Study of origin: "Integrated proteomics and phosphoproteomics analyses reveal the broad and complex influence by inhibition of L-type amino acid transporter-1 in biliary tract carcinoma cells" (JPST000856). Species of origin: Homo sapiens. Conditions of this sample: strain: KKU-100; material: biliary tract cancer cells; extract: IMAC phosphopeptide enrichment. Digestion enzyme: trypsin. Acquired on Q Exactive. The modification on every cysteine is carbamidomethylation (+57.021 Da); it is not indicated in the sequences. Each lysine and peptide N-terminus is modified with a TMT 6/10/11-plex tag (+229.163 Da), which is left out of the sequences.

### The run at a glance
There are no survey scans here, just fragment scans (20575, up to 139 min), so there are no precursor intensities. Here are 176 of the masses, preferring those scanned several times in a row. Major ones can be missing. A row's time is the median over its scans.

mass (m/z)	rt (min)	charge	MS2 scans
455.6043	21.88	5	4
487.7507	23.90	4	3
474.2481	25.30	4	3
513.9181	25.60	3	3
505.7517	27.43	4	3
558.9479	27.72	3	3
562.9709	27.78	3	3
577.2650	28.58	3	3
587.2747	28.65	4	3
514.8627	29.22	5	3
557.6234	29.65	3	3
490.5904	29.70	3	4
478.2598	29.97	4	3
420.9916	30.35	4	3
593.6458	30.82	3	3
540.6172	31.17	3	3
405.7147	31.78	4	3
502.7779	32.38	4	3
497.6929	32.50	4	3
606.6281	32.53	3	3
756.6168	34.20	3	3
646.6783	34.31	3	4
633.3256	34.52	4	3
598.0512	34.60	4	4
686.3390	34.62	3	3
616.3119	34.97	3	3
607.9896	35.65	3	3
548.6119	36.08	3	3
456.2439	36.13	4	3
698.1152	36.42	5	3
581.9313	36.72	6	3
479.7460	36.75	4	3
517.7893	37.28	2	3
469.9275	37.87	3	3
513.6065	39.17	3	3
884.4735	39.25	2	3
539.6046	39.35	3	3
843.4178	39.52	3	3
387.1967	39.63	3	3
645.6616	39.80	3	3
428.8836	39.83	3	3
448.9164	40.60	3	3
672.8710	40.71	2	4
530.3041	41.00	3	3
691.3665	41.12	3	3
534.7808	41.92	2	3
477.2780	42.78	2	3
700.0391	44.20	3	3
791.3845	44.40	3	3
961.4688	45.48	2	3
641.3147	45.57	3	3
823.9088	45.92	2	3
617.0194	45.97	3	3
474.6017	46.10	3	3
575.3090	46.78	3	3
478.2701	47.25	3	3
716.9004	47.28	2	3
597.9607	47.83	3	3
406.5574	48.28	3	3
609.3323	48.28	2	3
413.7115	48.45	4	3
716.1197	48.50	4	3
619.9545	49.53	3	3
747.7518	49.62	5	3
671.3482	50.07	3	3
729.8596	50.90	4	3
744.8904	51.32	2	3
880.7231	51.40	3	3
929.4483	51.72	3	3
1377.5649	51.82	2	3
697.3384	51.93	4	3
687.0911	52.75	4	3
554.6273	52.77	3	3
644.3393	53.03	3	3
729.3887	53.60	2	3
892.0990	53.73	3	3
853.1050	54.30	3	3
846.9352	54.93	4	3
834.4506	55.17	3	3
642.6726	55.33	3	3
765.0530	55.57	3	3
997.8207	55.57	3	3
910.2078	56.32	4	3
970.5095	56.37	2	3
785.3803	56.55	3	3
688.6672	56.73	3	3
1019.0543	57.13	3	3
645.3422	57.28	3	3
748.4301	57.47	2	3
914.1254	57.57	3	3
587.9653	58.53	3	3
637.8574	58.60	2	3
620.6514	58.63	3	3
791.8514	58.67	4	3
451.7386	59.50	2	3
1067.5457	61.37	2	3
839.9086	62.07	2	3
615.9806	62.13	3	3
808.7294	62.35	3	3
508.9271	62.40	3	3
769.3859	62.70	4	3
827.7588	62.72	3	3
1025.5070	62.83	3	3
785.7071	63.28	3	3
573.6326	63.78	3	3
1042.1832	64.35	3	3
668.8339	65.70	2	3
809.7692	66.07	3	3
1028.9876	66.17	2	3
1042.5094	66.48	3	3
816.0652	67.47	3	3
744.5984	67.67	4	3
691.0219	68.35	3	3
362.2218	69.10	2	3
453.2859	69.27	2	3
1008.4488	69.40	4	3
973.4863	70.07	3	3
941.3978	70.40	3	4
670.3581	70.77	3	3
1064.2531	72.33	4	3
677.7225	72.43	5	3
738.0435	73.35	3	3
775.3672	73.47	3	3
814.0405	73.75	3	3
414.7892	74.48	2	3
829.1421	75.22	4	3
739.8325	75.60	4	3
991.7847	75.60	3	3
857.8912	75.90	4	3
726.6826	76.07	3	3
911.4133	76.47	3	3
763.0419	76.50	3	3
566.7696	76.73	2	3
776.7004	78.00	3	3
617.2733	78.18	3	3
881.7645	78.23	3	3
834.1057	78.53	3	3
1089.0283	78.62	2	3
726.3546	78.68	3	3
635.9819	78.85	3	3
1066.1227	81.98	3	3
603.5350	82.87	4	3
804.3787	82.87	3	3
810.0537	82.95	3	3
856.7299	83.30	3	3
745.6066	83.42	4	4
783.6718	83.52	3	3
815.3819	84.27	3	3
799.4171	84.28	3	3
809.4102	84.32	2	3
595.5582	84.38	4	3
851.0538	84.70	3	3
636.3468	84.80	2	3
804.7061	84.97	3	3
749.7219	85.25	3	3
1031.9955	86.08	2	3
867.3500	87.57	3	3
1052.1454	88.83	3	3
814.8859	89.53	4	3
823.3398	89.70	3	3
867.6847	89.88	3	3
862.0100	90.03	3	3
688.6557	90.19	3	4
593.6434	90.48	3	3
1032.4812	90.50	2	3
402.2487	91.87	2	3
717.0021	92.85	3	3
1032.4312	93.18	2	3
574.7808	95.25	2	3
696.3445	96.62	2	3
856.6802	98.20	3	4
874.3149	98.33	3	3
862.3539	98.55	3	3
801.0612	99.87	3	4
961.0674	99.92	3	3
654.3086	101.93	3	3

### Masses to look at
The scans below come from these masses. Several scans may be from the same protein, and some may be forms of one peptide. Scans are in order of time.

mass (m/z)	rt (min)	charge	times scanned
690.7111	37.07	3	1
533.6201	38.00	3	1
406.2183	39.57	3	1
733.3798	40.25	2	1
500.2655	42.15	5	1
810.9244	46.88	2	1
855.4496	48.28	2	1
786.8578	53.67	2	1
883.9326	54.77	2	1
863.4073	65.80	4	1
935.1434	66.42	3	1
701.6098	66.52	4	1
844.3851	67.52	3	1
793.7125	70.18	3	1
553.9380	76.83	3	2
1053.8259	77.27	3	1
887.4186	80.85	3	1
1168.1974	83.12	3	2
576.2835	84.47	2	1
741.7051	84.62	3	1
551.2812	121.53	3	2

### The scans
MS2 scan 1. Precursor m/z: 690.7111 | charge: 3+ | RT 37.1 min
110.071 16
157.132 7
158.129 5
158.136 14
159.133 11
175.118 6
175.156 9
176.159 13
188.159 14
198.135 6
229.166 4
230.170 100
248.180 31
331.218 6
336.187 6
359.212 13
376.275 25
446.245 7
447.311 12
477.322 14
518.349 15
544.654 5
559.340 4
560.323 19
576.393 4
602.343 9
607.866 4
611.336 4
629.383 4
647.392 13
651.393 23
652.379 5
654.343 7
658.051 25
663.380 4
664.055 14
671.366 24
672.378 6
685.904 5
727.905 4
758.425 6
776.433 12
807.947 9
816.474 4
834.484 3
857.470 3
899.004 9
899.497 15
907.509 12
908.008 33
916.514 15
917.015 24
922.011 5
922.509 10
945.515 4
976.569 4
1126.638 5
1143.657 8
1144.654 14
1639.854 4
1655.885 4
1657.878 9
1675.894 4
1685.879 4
Rank 1: ESRS(ph)PAKEEAAK 99%
Source protein: Fibrosin-1-like protein (FBRSL1, Q9HCM7)
Fragment ions: 230.170: cleaved tag, 331.218: a1, 336.187: b4-H3PO4^2, 359.212: b1, 376.275: y1, 446.245: b2, 447.311: y2, 518.349: y3, 602.343: b3, 629.383: y4-H2O, 647.392: y4, 651.393: y8^2, 658.051: p-H3PO4^3, 663.380: b8-H3PO4^2, 671.366: b4-H3PO4, 685.904: y9-H3PO4^2, 727.905: b9-H3PO4^2, 758.425: y5-H2O, 776.433: y5

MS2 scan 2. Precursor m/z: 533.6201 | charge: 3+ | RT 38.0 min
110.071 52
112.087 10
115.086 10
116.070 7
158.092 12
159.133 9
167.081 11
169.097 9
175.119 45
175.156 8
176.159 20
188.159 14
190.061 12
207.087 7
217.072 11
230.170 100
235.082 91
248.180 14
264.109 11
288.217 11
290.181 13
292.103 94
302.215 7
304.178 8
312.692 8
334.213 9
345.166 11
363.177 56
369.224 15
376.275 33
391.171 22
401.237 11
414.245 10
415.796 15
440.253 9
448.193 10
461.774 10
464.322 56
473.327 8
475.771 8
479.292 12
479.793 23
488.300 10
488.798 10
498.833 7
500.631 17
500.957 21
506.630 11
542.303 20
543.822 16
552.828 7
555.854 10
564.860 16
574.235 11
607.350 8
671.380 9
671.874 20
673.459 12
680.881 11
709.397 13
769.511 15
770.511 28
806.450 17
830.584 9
Rank 1: RTHAPSALS(ph)PPR 90%
Source protein: Trinucleotide repeat-containing gene 18 protein (TNRC18, O15417)
Fragment ions: 110.071: imm. H, 112.087: imm. R-NH3, 158.092: y1-NH3, 175.119: y1, 230.170: cleaved tag, 304.178: b3-NH3^2, 312.692: b3^2, 369.224: y3, 440.253: b6^2, 475.771: b7^2, 500.957: p-H3PO4^3, 607.350: b3-NH3, 709.397: y7-H3PO4, 806.450: y8-H3PO4

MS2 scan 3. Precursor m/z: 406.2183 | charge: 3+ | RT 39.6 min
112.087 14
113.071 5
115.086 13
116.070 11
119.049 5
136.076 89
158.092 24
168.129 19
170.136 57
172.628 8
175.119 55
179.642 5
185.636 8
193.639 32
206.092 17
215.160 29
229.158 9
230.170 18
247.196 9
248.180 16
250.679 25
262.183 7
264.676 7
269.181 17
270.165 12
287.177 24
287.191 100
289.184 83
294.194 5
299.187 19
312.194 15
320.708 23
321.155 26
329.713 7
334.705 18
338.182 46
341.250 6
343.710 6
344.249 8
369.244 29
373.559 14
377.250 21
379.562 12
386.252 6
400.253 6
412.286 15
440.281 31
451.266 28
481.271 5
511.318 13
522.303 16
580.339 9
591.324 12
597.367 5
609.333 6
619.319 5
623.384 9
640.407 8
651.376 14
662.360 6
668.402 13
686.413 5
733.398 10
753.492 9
Rank 1: RAAS(ph)AIYR 99%
Source protein: a variant or close relative of RNA-binding protein Raly (RALY, Q9UKM9)
Fragment ions: 112.087: imm. R-NH3, 136.076: imm. Y, 158.092: y1-NH3, 175.119: y1, 193.639: b1^2, 229.158: b2^2, 230.170: cleaved tag, 264.676: b3^2, 299.187: b4-H3PO4^2, 321.155: y2-NH3, 334.705: b5-H3PO4^2, 338.182: y2, 373.559: p-H3PO4^3, 440.281: b2-NH3, 451.266: y3, 511.318: b3-NH3, 522.303: y4, 591.324: y5-H3PO4, 597.367: b4-H3PO4, 662.360: y6-H3PO4, 668.402: b5-H3PO4, 733.398: y7-H3PO4

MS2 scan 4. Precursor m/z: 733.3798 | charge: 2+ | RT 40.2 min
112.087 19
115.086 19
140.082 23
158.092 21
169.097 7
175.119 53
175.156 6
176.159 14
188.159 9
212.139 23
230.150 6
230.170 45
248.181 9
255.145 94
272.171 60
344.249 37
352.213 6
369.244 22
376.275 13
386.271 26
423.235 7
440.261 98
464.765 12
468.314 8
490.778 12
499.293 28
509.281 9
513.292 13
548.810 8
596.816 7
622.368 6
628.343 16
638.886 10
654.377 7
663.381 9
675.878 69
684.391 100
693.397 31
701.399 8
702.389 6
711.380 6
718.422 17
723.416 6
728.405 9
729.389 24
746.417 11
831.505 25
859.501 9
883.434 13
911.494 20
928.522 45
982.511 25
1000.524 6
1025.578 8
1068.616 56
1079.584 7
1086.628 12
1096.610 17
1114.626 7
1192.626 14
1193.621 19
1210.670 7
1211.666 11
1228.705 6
Rank 1: RVCTIS(ph)PAPR 99%
Source protein: Protein CBFA2T2 (CBFA2T2, O43439)
Fragment ions: 112.087: imm. R-NH3, 158.092: y1-NH3, 169.097: int. PA, 175.119: y1, 230.170: cleaved tag, 255.145: y2-NH3, 272.171: y2, 386.271: b1, 423.235: y4-NH3, 440.261: y4, 464.765: b6-H3PO4^2, 468.314: b2-NH3, 509.281: y5-H3PO4, 513.292: b7-H3PO4^2, 548.810: b8-H3PO4^2, 622.368: y6-H3PO4, 628.343: b3-NH3, 684.391: p-H3PO4^2, 718.422: a4, 723.416: y7-H3PO4, 728.405: b4-H2O, 729.389: b4-NH3, 746.417: b4, 831.505: a5, 859.501: b5, 928.522: b6-H3PO4, 982.511: y9-H3PO4, 1025.578: b7-H3PO4, 1096.610: b8-H3PO4

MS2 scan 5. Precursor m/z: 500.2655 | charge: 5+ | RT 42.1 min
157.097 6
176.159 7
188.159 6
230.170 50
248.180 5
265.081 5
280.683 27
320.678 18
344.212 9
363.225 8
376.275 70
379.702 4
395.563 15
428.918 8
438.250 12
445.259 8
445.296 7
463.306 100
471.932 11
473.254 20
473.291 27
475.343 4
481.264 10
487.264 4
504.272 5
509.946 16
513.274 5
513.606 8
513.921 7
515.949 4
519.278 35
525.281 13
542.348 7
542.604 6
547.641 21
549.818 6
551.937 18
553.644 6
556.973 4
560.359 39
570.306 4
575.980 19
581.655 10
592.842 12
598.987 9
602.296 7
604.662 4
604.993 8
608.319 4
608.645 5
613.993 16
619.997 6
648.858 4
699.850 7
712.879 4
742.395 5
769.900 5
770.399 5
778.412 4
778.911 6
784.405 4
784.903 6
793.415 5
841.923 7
Rank 1: NEERKS(ph)QENLGNPSK 99%
Source protein: Protein FAM234A (FAM234A, Q9H0X4)
Fragment ions: 230.170: cleaved tag, 280.683: y3^2, 344.212: b1, 376.275: y1, 379.702: b4^2, 445.259: a2, 445.296: y2-H2O, 463.306: y2, 473.254: b2, 513.921: b8^3, 542.348: y3-H2O, 549.818: b5-NH3^2, 551.937: b9^3, 560.359: y3, 592.842: b6-H3PO4^2, 602.296: b3, 608.645: b11^3, 778.412: b9-H3PO4^2, 778.911: b9-H3PO4^2 iso1

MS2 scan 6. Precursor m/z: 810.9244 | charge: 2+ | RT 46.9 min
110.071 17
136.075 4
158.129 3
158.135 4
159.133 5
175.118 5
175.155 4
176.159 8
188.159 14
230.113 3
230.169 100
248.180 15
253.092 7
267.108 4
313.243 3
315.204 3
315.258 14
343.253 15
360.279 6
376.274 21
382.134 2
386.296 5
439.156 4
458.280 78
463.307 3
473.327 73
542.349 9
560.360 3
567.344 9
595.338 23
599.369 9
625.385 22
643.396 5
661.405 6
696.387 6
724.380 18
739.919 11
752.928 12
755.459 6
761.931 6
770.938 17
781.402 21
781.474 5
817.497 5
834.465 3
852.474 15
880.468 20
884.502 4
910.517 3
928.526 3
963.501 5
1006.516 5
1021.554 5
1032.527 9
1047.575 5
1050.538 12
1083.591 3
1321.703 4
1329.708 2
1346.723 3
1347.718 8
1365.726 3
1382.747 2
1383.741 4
Rank 1: LDHEGVTS(ph)PK 60% or LDHEGVT(ph)SPK 35%
Source protein: Trinucleotide repeat-containing gene 18 protein (TNRC18, O15417) (or a close relative)
Fragment ions (first sequence): 110.071: imm. H, 230.169: cleaved tag, 253.092: int. DH, 267.108: int. HE, 315.258: a1, 343.253: b1, 376.274: y1, 382.134: int. DHE, 439.156: int. DHEG, 458.280: b2, 473.327: y2, 542.349: y3-H3PO4, 567.344: a3, 595.338: b3, 643.396: y4-H3PO4, 696.387: a4, 724.380: b4, 761.931: p-H3PO4^2, 781.402: b5, 852.474: a6, 880.468: b6, 928.526: y7-H3PO4, 963.501: b7-H2O, 1050.538: b8-H3PO4

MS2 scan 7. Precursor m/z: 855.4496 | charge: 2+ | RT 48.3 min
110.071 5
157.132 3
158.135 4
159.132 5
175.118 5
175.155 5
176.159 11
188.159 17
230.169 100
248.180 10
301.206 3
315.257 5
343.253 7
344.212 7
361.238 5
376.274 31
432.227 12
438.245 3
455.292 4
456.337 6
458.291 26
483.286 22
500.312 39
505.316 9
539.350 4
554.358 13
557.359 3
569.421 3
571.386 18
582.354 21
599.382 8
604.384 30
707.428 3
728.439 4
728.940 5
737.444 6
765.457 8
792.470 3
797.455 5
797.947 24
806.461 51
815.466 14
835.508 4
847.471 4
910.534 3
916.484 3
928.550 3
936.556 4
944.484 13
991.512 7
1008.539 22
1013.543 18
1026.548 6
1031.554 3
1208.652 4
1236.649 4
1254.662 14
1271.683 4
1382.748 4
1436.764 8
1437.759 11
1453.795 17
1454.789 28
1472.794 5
Rank 1: NRVPS(ph)AGDVEK 99%
Source protein: Mitochondrial import receptor subunit TOM34 (TOMM34, Q15785)
Fragment ions: 230.169: cleaved tag, 344.212: b1, 376.274: y1, 483.286: b2-NH3, 500.312: b2, 505.316: y2, 571.386: a3, 582.354: b3-NH3, 599.382: b3, 604.384: y3, 765.457: b5-H3PO4, 806.461: p-H3PO4^2, 847.471: y6, 916.484: y7-H3PO4, 1008.539: b8-H3PO4, 1013.543: y8-H3PO4, 1236.649: b10-H3PO4

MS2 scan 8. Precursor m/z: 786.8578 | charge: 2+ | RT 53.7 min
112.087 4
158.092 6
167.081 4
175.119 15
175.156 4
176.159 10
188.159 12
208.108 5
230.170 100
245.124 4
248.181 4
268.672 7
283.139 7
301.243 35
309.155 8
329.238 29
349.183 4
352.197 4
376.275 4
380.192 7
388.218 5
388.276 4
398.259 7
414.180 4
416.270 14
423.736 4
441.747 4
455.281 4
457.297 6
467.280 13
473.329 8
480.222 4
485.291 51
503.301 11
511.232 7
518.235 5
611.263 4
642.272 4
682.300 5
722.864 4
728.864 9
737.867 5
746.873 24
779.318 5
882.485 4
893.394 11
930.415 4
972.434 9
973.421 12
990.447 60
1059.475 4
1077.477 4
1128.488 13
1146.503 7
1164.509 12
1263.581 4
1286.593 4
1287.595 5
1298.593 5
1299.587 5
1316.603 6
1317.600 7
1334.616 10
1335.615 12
Rank 1: VSS(ph)PPNAMMSSR 95%
Source protein: Nuclear receptor coactivator 3 (NCOA3, Q9Y6Q9)
Fragment ions: 112.087: imm. R-NH3, 158.092: y1-NH3, 175.119: y1, 230.170: cleaved tag, 245.124: y2-NH3, 283.139: int. PNA, 301.243: a1, 309.155: int. PPN, 329.238: b1, 349.183: y3, 380.192: int. PPNA, 388.276: a2, 398.259: b2-H2O, 414.180: int. PNAM, 416.270: b2, 480.222: y4, 485.291: b3-H3PO4, 511.232: int. PPNAM, 611.263: y5, 642.272: int. PPNAMM, 682.300: y6, 737.867: p-H3PO4^2, 779.318: y7-NH3, 893.394: y8, 972.434: y9-H2O, 973.421: y9-NH3, 990.447: y9, 1059.475: y10-H3PO4, 1146.503: y11-H3PO4

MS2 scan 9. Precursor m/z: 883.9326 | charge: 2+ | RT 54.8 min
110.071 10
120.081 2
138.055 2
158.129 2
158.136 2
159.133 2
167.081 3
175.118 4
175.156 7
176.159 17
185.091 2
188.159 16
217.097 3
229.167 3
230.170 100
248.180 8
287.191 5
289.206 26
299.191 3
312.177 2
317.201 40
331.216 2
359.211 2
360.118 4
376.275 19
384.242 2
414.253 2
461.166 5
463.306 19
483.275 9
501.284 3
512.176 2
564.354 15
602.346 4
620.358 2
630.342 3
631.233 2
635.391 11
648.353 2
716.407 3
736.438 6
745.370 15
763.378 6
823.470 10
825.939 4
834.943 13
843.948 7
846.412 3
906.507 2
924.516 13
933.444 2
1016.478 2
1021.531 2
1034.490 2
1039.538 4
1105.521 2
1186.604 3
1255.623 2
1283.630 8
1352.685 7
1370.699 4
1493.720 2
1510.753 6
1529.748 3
Rank 1: SPS(ph)FDTSTATSK 85% or SPSFDT(ph)STATSK 10%
Source protein: Protein dispatched homolog 2 (DISP2, A7MBM2)
Fragment ions (first sequence): 120.081: imm. F, 230.170: cleaved tag, 289.206: a1, 317.201: b1, 376.275: y1, 414.253: b2, 463.306: y2, 483.275: b3-H3PO4, 564.354: y3, 630.342: b4-H3PO4, 635.391: y4, 736.438: y5, 745.370: b5-H3PO4, 823.470: y6, 834.943: p-H3PO4^2, 846.412: b6-H3PO4, 906.507: y7-H2O, 924.516: y7, 933.444: b7-H3PO4, 1021.531: y8-H2O, 1034.490: b8-H3PO4, 1039.538: y8, 1186.604: y9, 1255.623: y10-H3PO4, 1352.685: y11-H3PO4

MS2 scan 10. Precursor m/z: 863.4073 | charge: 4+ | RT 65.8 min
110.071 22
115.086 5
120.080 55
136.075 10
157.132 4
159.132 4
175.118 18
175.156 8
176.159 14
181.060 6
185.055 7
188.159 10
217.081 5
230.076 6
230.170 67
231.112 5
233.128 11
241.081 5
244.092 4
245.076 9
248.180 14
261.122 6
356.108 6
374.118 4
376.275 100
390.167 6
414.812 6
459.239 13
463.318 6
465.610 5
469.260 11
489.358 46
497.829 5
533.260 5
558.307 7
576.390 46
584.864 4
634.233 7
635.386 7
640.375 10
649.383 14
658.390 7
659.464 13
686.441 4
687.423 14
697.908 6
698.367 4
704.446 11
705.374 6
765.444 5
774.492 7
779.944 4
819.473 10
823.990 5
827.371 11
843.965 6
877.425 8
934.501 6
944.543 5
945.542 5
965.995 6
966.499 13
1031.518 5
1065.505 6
Rank 1: RKLS(ph)SSS(ph)EPYEEDEFNDDQSIK 20% or RKLS(ph)SS(ph)SEPYEEDEFNDDQSIK 20% or RKLS(ph)SSSEPY(ph)EEDEFNDDQSIK 15% or RKLS(ph)S(ph)SSEPYEEDEFNDDQSIK 15%
Source protein: SWI/SNF-related matrix-associated actin-dependent regulator of chromatin subfamily A containing DEAD/H box 1 (SMARCAD1, Q9H4L7), if the peptide is right
Fragment ions (first sequence): 120.080: imm. F, 136.075: imm. Y, 217.081: int. ED-CO, 230.076: int. ND, 230.170: cleaved tag, 233.128: int. PY-CO, 244.092: int. DQ, 245.076: int. ED, 261.122: int. PY, 356.108: int. EED-H2O, 374.118: int. EED, 376.275: y1, 390.167: int. EPY, 459.239: y6-NH3^2, 463.318: b4-H3PO4^2, 489.358: y2, 576.390: y3, 634.233: int. PYEED, 686.441: y4-H2O, 687.423: y4-NH3, 698.367: b8-H3PO4^2, 704.446: y4, 819.473: y5, 877.425: b10^2, 934.501: y6, 1031.518: y7-NH3

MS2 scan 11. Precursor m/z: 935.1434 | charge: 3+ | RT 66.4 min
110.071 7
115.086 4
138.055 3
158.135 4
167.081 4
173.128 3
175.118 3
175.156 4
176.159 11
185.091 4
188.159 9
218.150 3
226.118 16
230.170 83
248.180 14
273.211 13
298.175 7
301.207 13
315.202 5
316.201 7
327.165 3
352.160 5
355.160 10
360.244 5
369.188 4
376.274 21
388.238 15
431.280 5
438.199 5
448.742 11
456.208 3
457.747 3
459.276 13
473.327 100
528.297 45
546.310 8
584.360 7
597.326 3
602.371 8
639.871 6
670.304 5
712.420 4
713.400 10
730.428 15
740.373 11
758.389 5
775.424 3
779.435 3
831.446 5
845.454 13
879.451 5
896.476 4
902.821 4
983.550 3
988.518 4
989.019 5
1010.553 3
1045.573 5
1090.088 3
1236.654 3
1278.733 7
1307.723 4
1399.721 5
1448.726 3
Rank 1: ASASPDRIPS(ph)LPQETVDQEPK 70% or ASAS(ph)PDRIPSLPQETVDQEPK 25%
Source protein: Polycomb group protein ASXL1 (ASXL1, Q8IXJ9)
Fragment ions (first sequence): 167.081: int. SP-H2O, 185.091: int. SP, 226.118: int. PQ, 230.170: cleaved tag, 273.211: a1, 301.207: b1, 355.160: int. PQE, 360.244: a2, 369.188: int. PDR, 376.274: y1, 388.238: b2, 431.280: a3, 448.742: b7-H2O^2, 456.208: int. PQET, 457.747: b7^2, 459.276: b3, 473.327: y2, 528.297: b4-H2O, 546.310: b4, 584.360: y3-H2O, 597.326: b10-H3PO4^2, 602.371: y3, 670.304: int. PQETVD, 712.420: y4-H2O, 713.400: y4-NH3, 730.428: y4, 740.373: b6-H2O, 758.389: b6, 845.454: y5, 896.476: b7-H2O, 988.518: b17-H3PO4^2, 989.019: b17-H3PO4^2 iso1, 1010.553: b8-NH3, 1045.573: y7, 1399.721: y10

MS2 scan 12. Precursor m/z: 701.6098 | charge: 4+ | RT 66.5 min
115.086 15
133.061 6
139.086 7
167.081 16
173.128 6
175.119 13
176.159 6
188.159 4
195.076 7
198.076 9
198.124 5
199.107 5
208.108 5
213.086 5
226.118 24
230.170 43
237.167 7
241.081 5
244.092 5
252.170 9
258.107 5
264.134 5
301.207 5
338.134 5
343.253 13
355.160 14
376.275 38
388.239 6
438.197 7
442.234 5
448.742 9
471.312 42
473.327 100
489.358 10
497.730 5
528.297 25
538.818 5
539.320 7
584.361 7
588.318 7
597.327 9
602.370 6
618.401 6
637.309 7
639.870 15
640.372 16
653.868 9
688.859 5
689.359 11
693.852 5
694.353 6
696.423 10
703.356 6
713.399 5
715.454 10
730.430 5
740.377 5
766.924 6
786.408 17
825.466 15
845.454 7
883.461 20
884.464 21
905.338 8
Rank 1: ASAS(ph)PDRIPSLPQETVDQEPK 98%
Source protein: Polycomb group protein ASXL1 (ASXL1, Q8IXJ9)
Fragment ions: 230.170: cleaved tag, 237.167: y2^2, 301.207: b1, 355.160: int. PQE, 376.275: y1, 388.239: b2, 448.742: b7-H3PO4^2, 473.327: y2, 497.730: b7^2, 528.297: b4-H3PO4, 584.361: y3-H2O, 597.327: b10-H3PO4^2, 602.370: y3, 637.309: b10-H2O^2, 653.868: b11-H3PO4^2, 693.852: b11-H2O^2, 694.353: b11-H2O^2 iso1, 713.399: y4-NH3, 730.430: y4, 740.377: b6-H3PO4, 845.454: y5

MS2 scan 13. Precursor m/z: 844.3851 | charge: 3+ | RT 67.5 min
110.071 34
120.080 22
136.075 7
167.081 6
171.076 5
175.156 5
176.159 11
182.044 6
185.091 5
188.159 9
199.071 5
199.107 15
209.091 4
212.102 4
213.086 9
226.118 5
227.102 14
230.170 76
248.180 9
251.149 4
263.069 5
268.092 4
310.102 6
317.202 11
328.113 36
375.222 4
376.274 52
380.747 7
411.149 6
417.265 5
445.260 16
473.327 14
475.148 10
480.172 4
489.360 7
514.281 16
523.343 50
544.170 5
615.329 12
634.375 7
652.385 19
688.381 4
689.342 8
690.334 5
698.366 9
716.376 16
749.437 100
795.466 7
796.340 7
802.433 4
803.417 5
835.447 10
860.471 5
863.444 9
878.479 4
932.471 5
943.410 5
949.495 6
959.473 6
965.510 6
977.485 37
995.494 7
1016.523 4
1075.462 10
Rank 1: unknown

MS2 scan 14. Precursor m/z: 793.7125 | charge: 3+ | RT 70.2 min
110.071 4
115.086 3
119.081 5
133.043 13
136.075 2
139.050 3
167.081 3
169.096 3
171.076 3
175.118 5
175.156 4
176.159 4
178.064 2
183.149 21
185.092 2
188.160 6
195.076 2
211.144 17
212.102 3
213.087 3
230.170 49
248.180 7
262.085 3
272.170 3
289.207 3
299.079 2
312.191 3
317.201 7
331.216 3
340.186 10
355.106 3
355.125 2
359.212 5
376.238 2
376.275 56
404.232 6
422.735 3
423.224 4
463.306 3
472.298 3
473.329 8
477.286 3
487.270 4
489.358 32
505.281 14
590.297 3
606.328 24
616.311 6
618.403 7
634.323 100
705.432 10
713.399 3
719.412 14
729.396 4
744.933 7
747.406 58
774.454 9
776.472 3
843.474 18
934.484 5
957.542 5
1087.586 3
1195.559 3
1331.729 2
Rank 1: SSTEIPLETCCS(ph)SELK 90% or SSTEIPLET(ph)CCSSELK 5%
Source protein: E3 ubiquitin-protein ligase RNF169 (RNF169, Q8NCN4)
Fragment ions (first sequence): 133.043: imm. C(cam), 183.149: int. IP-CO, 211.144: int. IP, 230.170: cleaved tag, 262.085: int. TC, 289.207: a1, 317.201: b1, 340.186: int. EIP, 376.238: a2, 376.275: y1, 404.232: b2, 477.286: a3, 487.270: b3-H2O, 489.358: y2, 505.281: b3, 606.328: a4, 616.311: b4-H2O, 618.403: y3, 634.323: b4, 705.432: y4, 719.412: a5, 729.396: b5-H2O, 747.406: b5, 774.454: y5-H3PO4, 934.484: y6-H3PO4, 957.542: b7, 1195.559: y8-H3PO4

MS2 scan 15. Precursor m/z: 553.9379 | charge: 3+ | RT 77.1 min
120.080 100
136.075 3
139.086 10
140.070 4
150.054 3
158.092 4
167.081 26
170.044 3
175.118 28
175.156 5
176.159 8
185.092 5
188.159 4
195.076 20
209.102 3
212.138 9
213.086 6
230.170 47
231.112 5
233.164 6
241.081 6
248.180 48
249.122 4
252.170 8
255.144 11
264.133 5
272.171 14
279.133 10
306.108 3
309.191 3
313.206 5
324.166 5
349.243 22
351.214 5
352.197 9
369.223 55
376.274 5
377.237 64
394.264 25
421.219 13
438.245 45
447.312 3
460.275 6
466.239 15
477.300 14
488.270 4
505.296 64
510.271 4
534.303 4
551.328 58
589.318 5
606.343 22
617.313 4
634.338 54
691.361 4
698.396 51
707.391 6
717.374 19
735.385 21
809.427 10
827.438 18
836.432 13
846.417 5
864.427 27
Rank 1: FQETEFLS(ph)PPR 99%
Source protein: Lamina-associated polypeptide 2, isoform alpha (TMPO, P42166)
Fragment ions: 120.080: imm. F, 158.092: y1-NH3, 175.118: y1, 230.170: cleaved tag, 255.144: y2-NH3, 272.171: y2, 349.243: a1, 351.214: y3-H2O, 352.197: y3-NH3, 369.223: y3, 377.237: b1, 438.245: y4-H3PO4, 477.300: a2, 488.270: b2-NH3, 505.296: b2, 551.328: y5-H3PO4, 606.343: a3, 617.313: b3-NH3, 634.338: b3, 698.396: y6-H3PO4, 707.391: a4, 717.374: b4-H2O, 735.385: b4, 827.438: y7-H3PO4, 836.432: a5, 846.417: b5-H2O, 864.427: b5

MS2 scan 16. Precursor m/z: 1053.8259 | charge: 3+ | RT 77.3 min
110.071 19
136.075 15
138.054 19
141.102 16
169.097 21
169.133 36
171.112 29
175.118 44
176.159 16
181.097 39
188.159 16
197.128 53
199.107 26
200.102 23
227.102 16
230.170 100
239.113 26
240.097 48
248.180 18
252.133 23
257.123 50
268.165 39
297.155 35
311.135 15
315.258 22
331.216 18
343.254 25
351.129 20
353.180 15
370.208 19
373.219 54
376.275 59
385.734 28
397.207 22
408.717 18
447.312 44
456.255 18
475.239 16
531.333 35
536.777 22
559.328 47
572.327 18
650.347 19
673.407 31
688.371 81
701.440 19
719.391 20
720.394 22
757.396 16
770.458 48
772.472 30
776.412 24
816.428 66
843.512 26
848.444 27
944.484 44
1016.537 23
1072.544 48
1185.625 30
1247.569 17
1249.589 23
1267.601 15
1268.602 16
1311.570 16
Rank 1: ISEEQQQLQQALAPAQASSNSS(ph)T(ph)PTR 30% or ISEEQQQLQQALAPAQAS(ph)SNSST(ph)PTR 20% or ISEEQQQLQQALAPAQASSNS(ph)ST(ph)PTR 20% or ISEEQQQLQQALAPAQASS(ph)NSST(ph)PTR 15%
Source protein: Golgin subfamily A member 4 (GOLGA4, Q13439)
Fragment ions (first sequence): 175.118: y1, 230.170: cleaved tag, 297.155: int. PAQ, 315.258: a1, 343.254: b1, 370.208: int. QQL, 373.219: y3, 456.255: y4-H3PO4, 531.333: a3, 559.328: b3, 688.371: b4, 816.428: b5, 944.484: b6, 1072.544: b7, 1185.625: b8

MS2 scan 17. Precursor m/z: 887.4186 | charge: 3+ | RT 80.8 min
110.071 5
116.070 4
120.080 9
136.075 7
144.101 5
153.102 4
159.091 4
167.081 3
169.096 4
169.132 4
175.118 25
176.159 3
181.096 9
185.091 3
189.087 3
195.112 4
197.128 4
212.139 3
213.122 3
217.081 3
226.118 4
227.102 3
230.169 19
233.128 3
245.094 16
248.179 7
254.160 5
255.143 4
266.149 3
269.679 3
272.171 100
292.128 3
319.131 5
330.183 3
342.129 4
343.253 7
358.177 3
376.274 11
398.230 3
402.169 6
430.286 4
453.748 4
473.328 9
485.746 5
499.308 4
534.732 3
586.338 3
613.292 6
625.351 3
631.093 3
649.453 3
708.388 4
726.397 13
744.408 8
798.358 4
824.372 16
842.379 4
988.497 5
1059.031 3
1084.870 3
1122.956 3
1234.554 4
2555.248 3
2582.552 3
Rank 1: LSS(ph)SGTPM(ox)LAGVSEYELPEDPR 55% or LSSS(ph)GTPM(ox)LAGVSEYELPEDPR 30%
Source protein: Fibroblast growth factor receptor 1 (FGFR1, P11362)
Fragment ions (first sequence): 136.075: imm. Y, 175.118: y1, 189.087: int. SE-CO, 217.081: int. SE, 227.102: int. PE, 230.169: cleaved tag, 245.094: int. PM(ox), 254.160: y2-H2O, 255.143: y2-NH3, 272.171: y2, 342.129: int. PED, 343.253: b1, 358.177: int. PM(ox)L, 430.286: b2, 499.308: b3-H3PO4, 586.338: b4-H3PO4, 613.292: y5, 744.408: b6-H3PO4, 824.372: b6-H2O, 842.379: b6, 988.497: b8-H3PO4, 1234.554: y10

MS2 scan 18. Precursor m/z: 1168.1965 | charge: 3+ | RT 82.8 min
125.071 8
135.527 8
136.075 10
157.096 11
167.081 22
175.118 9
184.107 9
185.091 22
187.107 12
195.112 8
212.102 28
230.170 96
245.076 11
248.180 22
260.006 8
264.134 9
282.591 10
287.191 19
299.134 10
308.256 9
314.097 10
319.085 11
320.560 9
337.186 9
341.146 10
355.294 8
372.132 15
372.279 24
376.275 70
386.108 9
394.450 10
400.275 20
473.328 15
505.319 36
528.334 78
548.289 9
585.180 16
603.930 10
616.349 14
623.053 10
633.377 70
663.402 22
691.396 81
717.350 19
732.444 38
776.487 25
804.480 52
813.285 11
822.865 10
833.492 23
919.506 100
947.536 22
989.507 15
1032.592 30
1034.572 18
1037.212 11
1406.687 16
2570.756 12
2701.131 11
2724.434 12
Rank 1: GIQYIDLS(ph)SDSEDVVS(ph)PNCSNTVQEK 30% or GIQYIDLSS(ph)DSEDVVS(ph)PNCSNTVQEK 30% or GIQYIDLSSDS(ph)EDVVS(ph)PNCSNTVQEK 15% or GIQYIDLS(ph)S(ph)DSEDVVSPNCSNTVQEK 5%
Source protein: SWI/SNF-related matrix-associated actin-dependent regulator of chromatin subfamily A containing DEAD/H box 1 (SMARCAD1, Q9H4L7)
Fragment ions (first sequence): 136.075: imm. Y, 184.107: int. PN-CO, 212.102: int. PN, 230.170: cleaved tag, 245.076: int. ED, 287.191: b1, 372.132: int. PNC, 372.279: a2, 376.275: y1, 400.275: b2, 505.319: y2, 528.334: b3, 616.349: y3-NH3, 633.377: y3, 663.402: a4, 691.396: b4, 732.444: y4, 776.487: a5, 804.480: b5, 833.492: y5, 919.506: b6, 947.536: y6, 1032.592: b7, 1034.572: y7

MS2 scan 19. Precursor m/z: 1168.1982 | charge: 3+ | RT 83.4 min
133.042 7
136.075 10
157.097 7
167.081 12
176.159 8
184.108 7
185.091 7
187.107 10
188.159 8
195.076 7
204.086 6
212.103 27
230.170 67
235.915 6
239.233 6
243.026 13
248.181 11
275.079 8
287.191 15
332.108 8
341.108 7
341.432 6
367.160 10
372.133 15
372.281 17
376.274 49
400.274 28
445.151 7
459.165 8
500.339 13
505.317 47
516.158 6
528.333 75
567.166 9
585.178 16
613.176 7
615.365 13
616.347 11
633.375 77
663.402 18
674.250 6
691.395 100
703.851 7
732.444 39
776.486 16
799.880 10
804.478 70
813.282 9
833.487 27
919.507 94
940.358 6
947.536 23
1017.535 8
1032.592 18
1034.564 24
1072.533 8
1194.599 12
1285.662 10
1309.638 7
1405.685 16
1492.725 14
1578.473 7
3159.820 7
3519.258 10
Rank 1: GIQYIDLS(ph)S(ph)DSEDVVSPNCSNTVQEK 30% or GIQYIDLS(ph)SDS(ph)EDVVSPNCSNTVQEK 30% or GIQYIDLSS(ph)DS(ph)EDVVSPNCSNTVQEK 25%
Source protein: SWI/SNF-related matrix-associated actin-dependent regulator of chromatin subfamily A containing DEAD/H box 1 (SMARCAD1, Q9H4L7)
Fragment ions (first sequence): 133.042: imm. C(cam), 136.075: imm. Y, 157.097: int. SP-CO, 167.081: int. SP-H2O, 184.108: int. PN-CO, 185.091: int. SP, 187.107: int. VS, 212.103: int. PN, 230.170: cleaved tag, 275.079: int. NC, 287.191: b1, 332.108: int. DSE, 372.133: int. PNC, 372.281: a2, 376.274: y1, 400.274: b2, 459.165: int. SPNC, 500.339: a3, 505.317: y2, 528.333: b3, 615.365: y3-H2O, 616.347: y3-NH3, 633.375: y3, 663.402: a4, 674.250: int. PNCSNT, 691.395: b4, 732.444: y4, 776.486: a5, 804.478: b5, 833.487: y5, 919.507: b6, 947.536: y6, 1017.535: y7-NH3, 1032.592: b7, 1034.564: y7, 1194.599: y8, 1405.685: y10, 1492.725: y11

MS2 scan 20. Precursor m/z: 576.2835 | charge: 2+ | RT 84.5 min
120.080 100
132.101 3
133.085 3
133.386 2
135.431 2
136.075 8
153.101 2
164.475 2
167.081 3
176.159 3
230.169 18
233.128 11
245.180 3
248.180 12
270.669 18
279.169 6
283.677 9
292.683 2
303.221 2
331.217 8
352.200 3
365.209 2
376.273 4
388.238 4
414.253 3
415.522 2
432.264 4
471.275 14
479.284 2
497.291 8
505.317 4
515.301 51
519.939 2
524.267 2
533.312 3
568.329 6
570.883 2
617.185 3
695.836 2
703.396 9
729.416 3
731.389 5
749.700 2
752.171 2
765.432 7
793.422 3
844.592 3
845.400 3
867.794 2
Rank 1: TTTPY(ph)FL 70% or TTT(ph)PYFL 25%
Source protein: Serine/threonine-protein phosphatase 6 catalytic subunit (PPP6C, O00743)
Fragment ions (first sequence): 120.080: imm. F, 132.101: y1, 136.075: imm. Y, 230.169: cleaved tag, 279.169: y2, 303.221: a1, 331.217: b1, 414.253: b2-H2O, 432.264: b2, 505.317: a3, 515.301: b3-H2O, 533.312: b3

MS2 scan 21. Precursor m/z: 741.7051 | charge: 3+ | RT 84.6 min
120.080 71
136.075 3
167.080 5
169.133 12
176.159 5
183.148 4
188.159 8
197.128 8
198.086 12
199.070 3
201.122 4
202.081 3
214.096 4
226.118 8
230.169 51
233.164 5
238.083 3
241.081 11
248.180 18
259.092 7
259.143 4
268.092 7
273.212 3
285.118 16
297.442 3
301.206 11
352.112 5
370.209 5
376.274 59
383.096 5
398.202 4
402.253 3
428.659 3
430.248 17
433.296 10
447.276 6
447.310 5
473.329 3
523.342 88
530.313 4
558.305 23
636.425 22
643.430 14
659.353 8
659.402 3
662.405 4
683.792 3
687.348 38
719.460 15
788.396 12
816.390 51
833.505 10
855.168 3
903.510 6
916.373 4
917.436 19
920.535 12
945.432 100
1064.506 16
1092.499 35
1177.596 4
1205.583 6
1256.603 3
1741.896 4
Rank 1: AEQEEEFISNT(ph)LFK 95%
Source protein: Coiled-coil domain-containing protein 6 (CCDC6, Q16204)
Fragment ions: 120.080: imm. F, 201.122: int. IS, 202.081: int. SN, 230.169: cleaved tag, 241.081: int. EE-H2O, 259.092: int. EE, 273.212: a1, 301.206: b1, 376.274: y1, 383.096: int. SNT(ph), 402.253: a2, 430.248: b2, 523.342: y2, 530.313: a3, 558.305: b3, 636.425: y3, 659.353: a4, 687.348: b4, 719.460: y4-H3PO4, 788.396: a5, 816.390: b5, 833.505: y5-H3PO4, 917.436: a6, 920.535: y6-H3PO4, 945.432: b6, 1064.506: a7, 1092.499: b7, 1177.596: a8, 1205.583: b8

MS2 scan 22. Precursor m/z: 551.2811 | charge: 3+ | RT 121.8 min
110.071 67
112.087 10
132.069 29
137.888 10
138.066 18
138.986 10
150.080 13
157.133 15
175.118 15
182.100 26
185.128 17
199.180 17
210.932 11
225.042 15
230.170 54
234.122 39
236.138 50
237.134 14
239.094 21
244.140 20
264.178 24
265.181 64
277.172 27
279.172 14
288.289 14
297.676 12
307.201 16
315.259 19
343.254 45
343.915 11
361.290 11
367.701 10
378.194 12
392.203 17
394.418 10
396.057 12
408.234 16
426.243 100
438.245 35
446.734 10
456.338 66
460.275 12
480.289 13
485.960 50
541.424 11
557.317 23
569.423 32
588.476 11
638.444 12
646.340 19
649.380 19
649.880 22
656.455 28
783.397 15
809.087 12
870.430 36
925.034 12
Rank 1: no peptide assigned

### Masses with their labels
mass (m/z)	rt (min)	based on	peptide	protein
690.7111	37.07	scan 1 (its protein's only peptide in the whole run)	ESRS(ph)PAKEEAAK	FBRSL1 (rests on one peptide)
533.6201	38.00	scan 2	RTHAPSALS(ph)PPR	TNRC18
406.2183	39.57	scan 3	RAAS(ph)AIYR	a variant or close relative of RALY
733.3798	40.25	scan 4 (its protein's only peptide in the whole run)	RVCTIS(ph)PAPR	CBFA2T2 (rests on one peptide)
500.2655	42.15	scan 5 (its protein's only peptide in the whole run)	NEERKS(ph)QENLGNPSK	FAM234A (rests on one peptide)
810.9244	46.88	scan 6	LDHEGVTS(ph)PK (site uncertain)	TNRC18 (or a close relative)
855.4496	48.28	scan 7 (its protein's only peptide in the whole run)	NRVPS(ph)AGDVEK	TOMM34 (rests on one peptide)
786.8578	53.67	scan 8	VSS(ph)PPNAMMSSR	NCOA3
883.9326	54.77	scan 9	SPS(ph)FDTSTATSK (site uncertain)	DISP2
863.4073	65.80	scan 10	RKLS(ph)SSS(ph)EPYEEDEFNDDQSIK (only a guess)	SMARCAD1, if the peptide is right
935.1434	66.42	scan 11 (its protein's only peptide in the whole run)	ASASPDRIPS(ph)LPQETVDQEPK (site uncertain)	ASXL1 (rests on one peptide)
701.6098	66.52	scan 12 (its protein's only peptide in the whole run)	ASAS(ph)PDRIPSLPQETVDQEPK	ASXL1 (rests on one peptide)
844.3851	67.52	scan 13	unknown	-
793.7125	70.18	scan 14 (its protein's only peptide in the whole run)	SSTEIPLETCCS(ph)SELK (site uncertain)	RNF169 (rests on one peptide)
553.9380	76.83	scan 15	FQETEFLS(ph)PPR	TMPO
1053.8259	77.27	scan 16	ISEEQQQLQQALAPAQASSNSS(ph)T(ph)PTR (site uncertain)	GOLGA4
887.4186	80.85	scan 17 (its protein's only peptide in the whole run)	LSS(ph)SGTPM(ox)LAGVSEYELPEDPR (site uncertain)	FGFR1 (rests on one peptide)
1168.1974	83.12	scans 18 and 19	GIQYIDLS(ph)SDSEDVVS(ph)PNCSNTVQEK (site uncertain)	SMARCAD1
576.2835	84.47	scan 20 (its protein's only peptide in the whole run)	TTTPY(ph)FL (site uncertain)	PPP6C (rests on one peptide)
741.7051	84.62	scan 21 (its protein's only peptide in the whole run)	AEQEEEFISNT(ph)LFK	CCDC6 (rests on one peptide)
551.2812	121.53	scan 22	unknown	-

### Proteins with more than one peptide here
- Scans 2 and 6: 2 peptides of Trinucleotide repeat-containing gene 18 protein (TNRC18, O15417). These scans cover residues 1532-1543 and 2464-2473 of its 2968 residues. 1 of the peptides could also come from a close relative.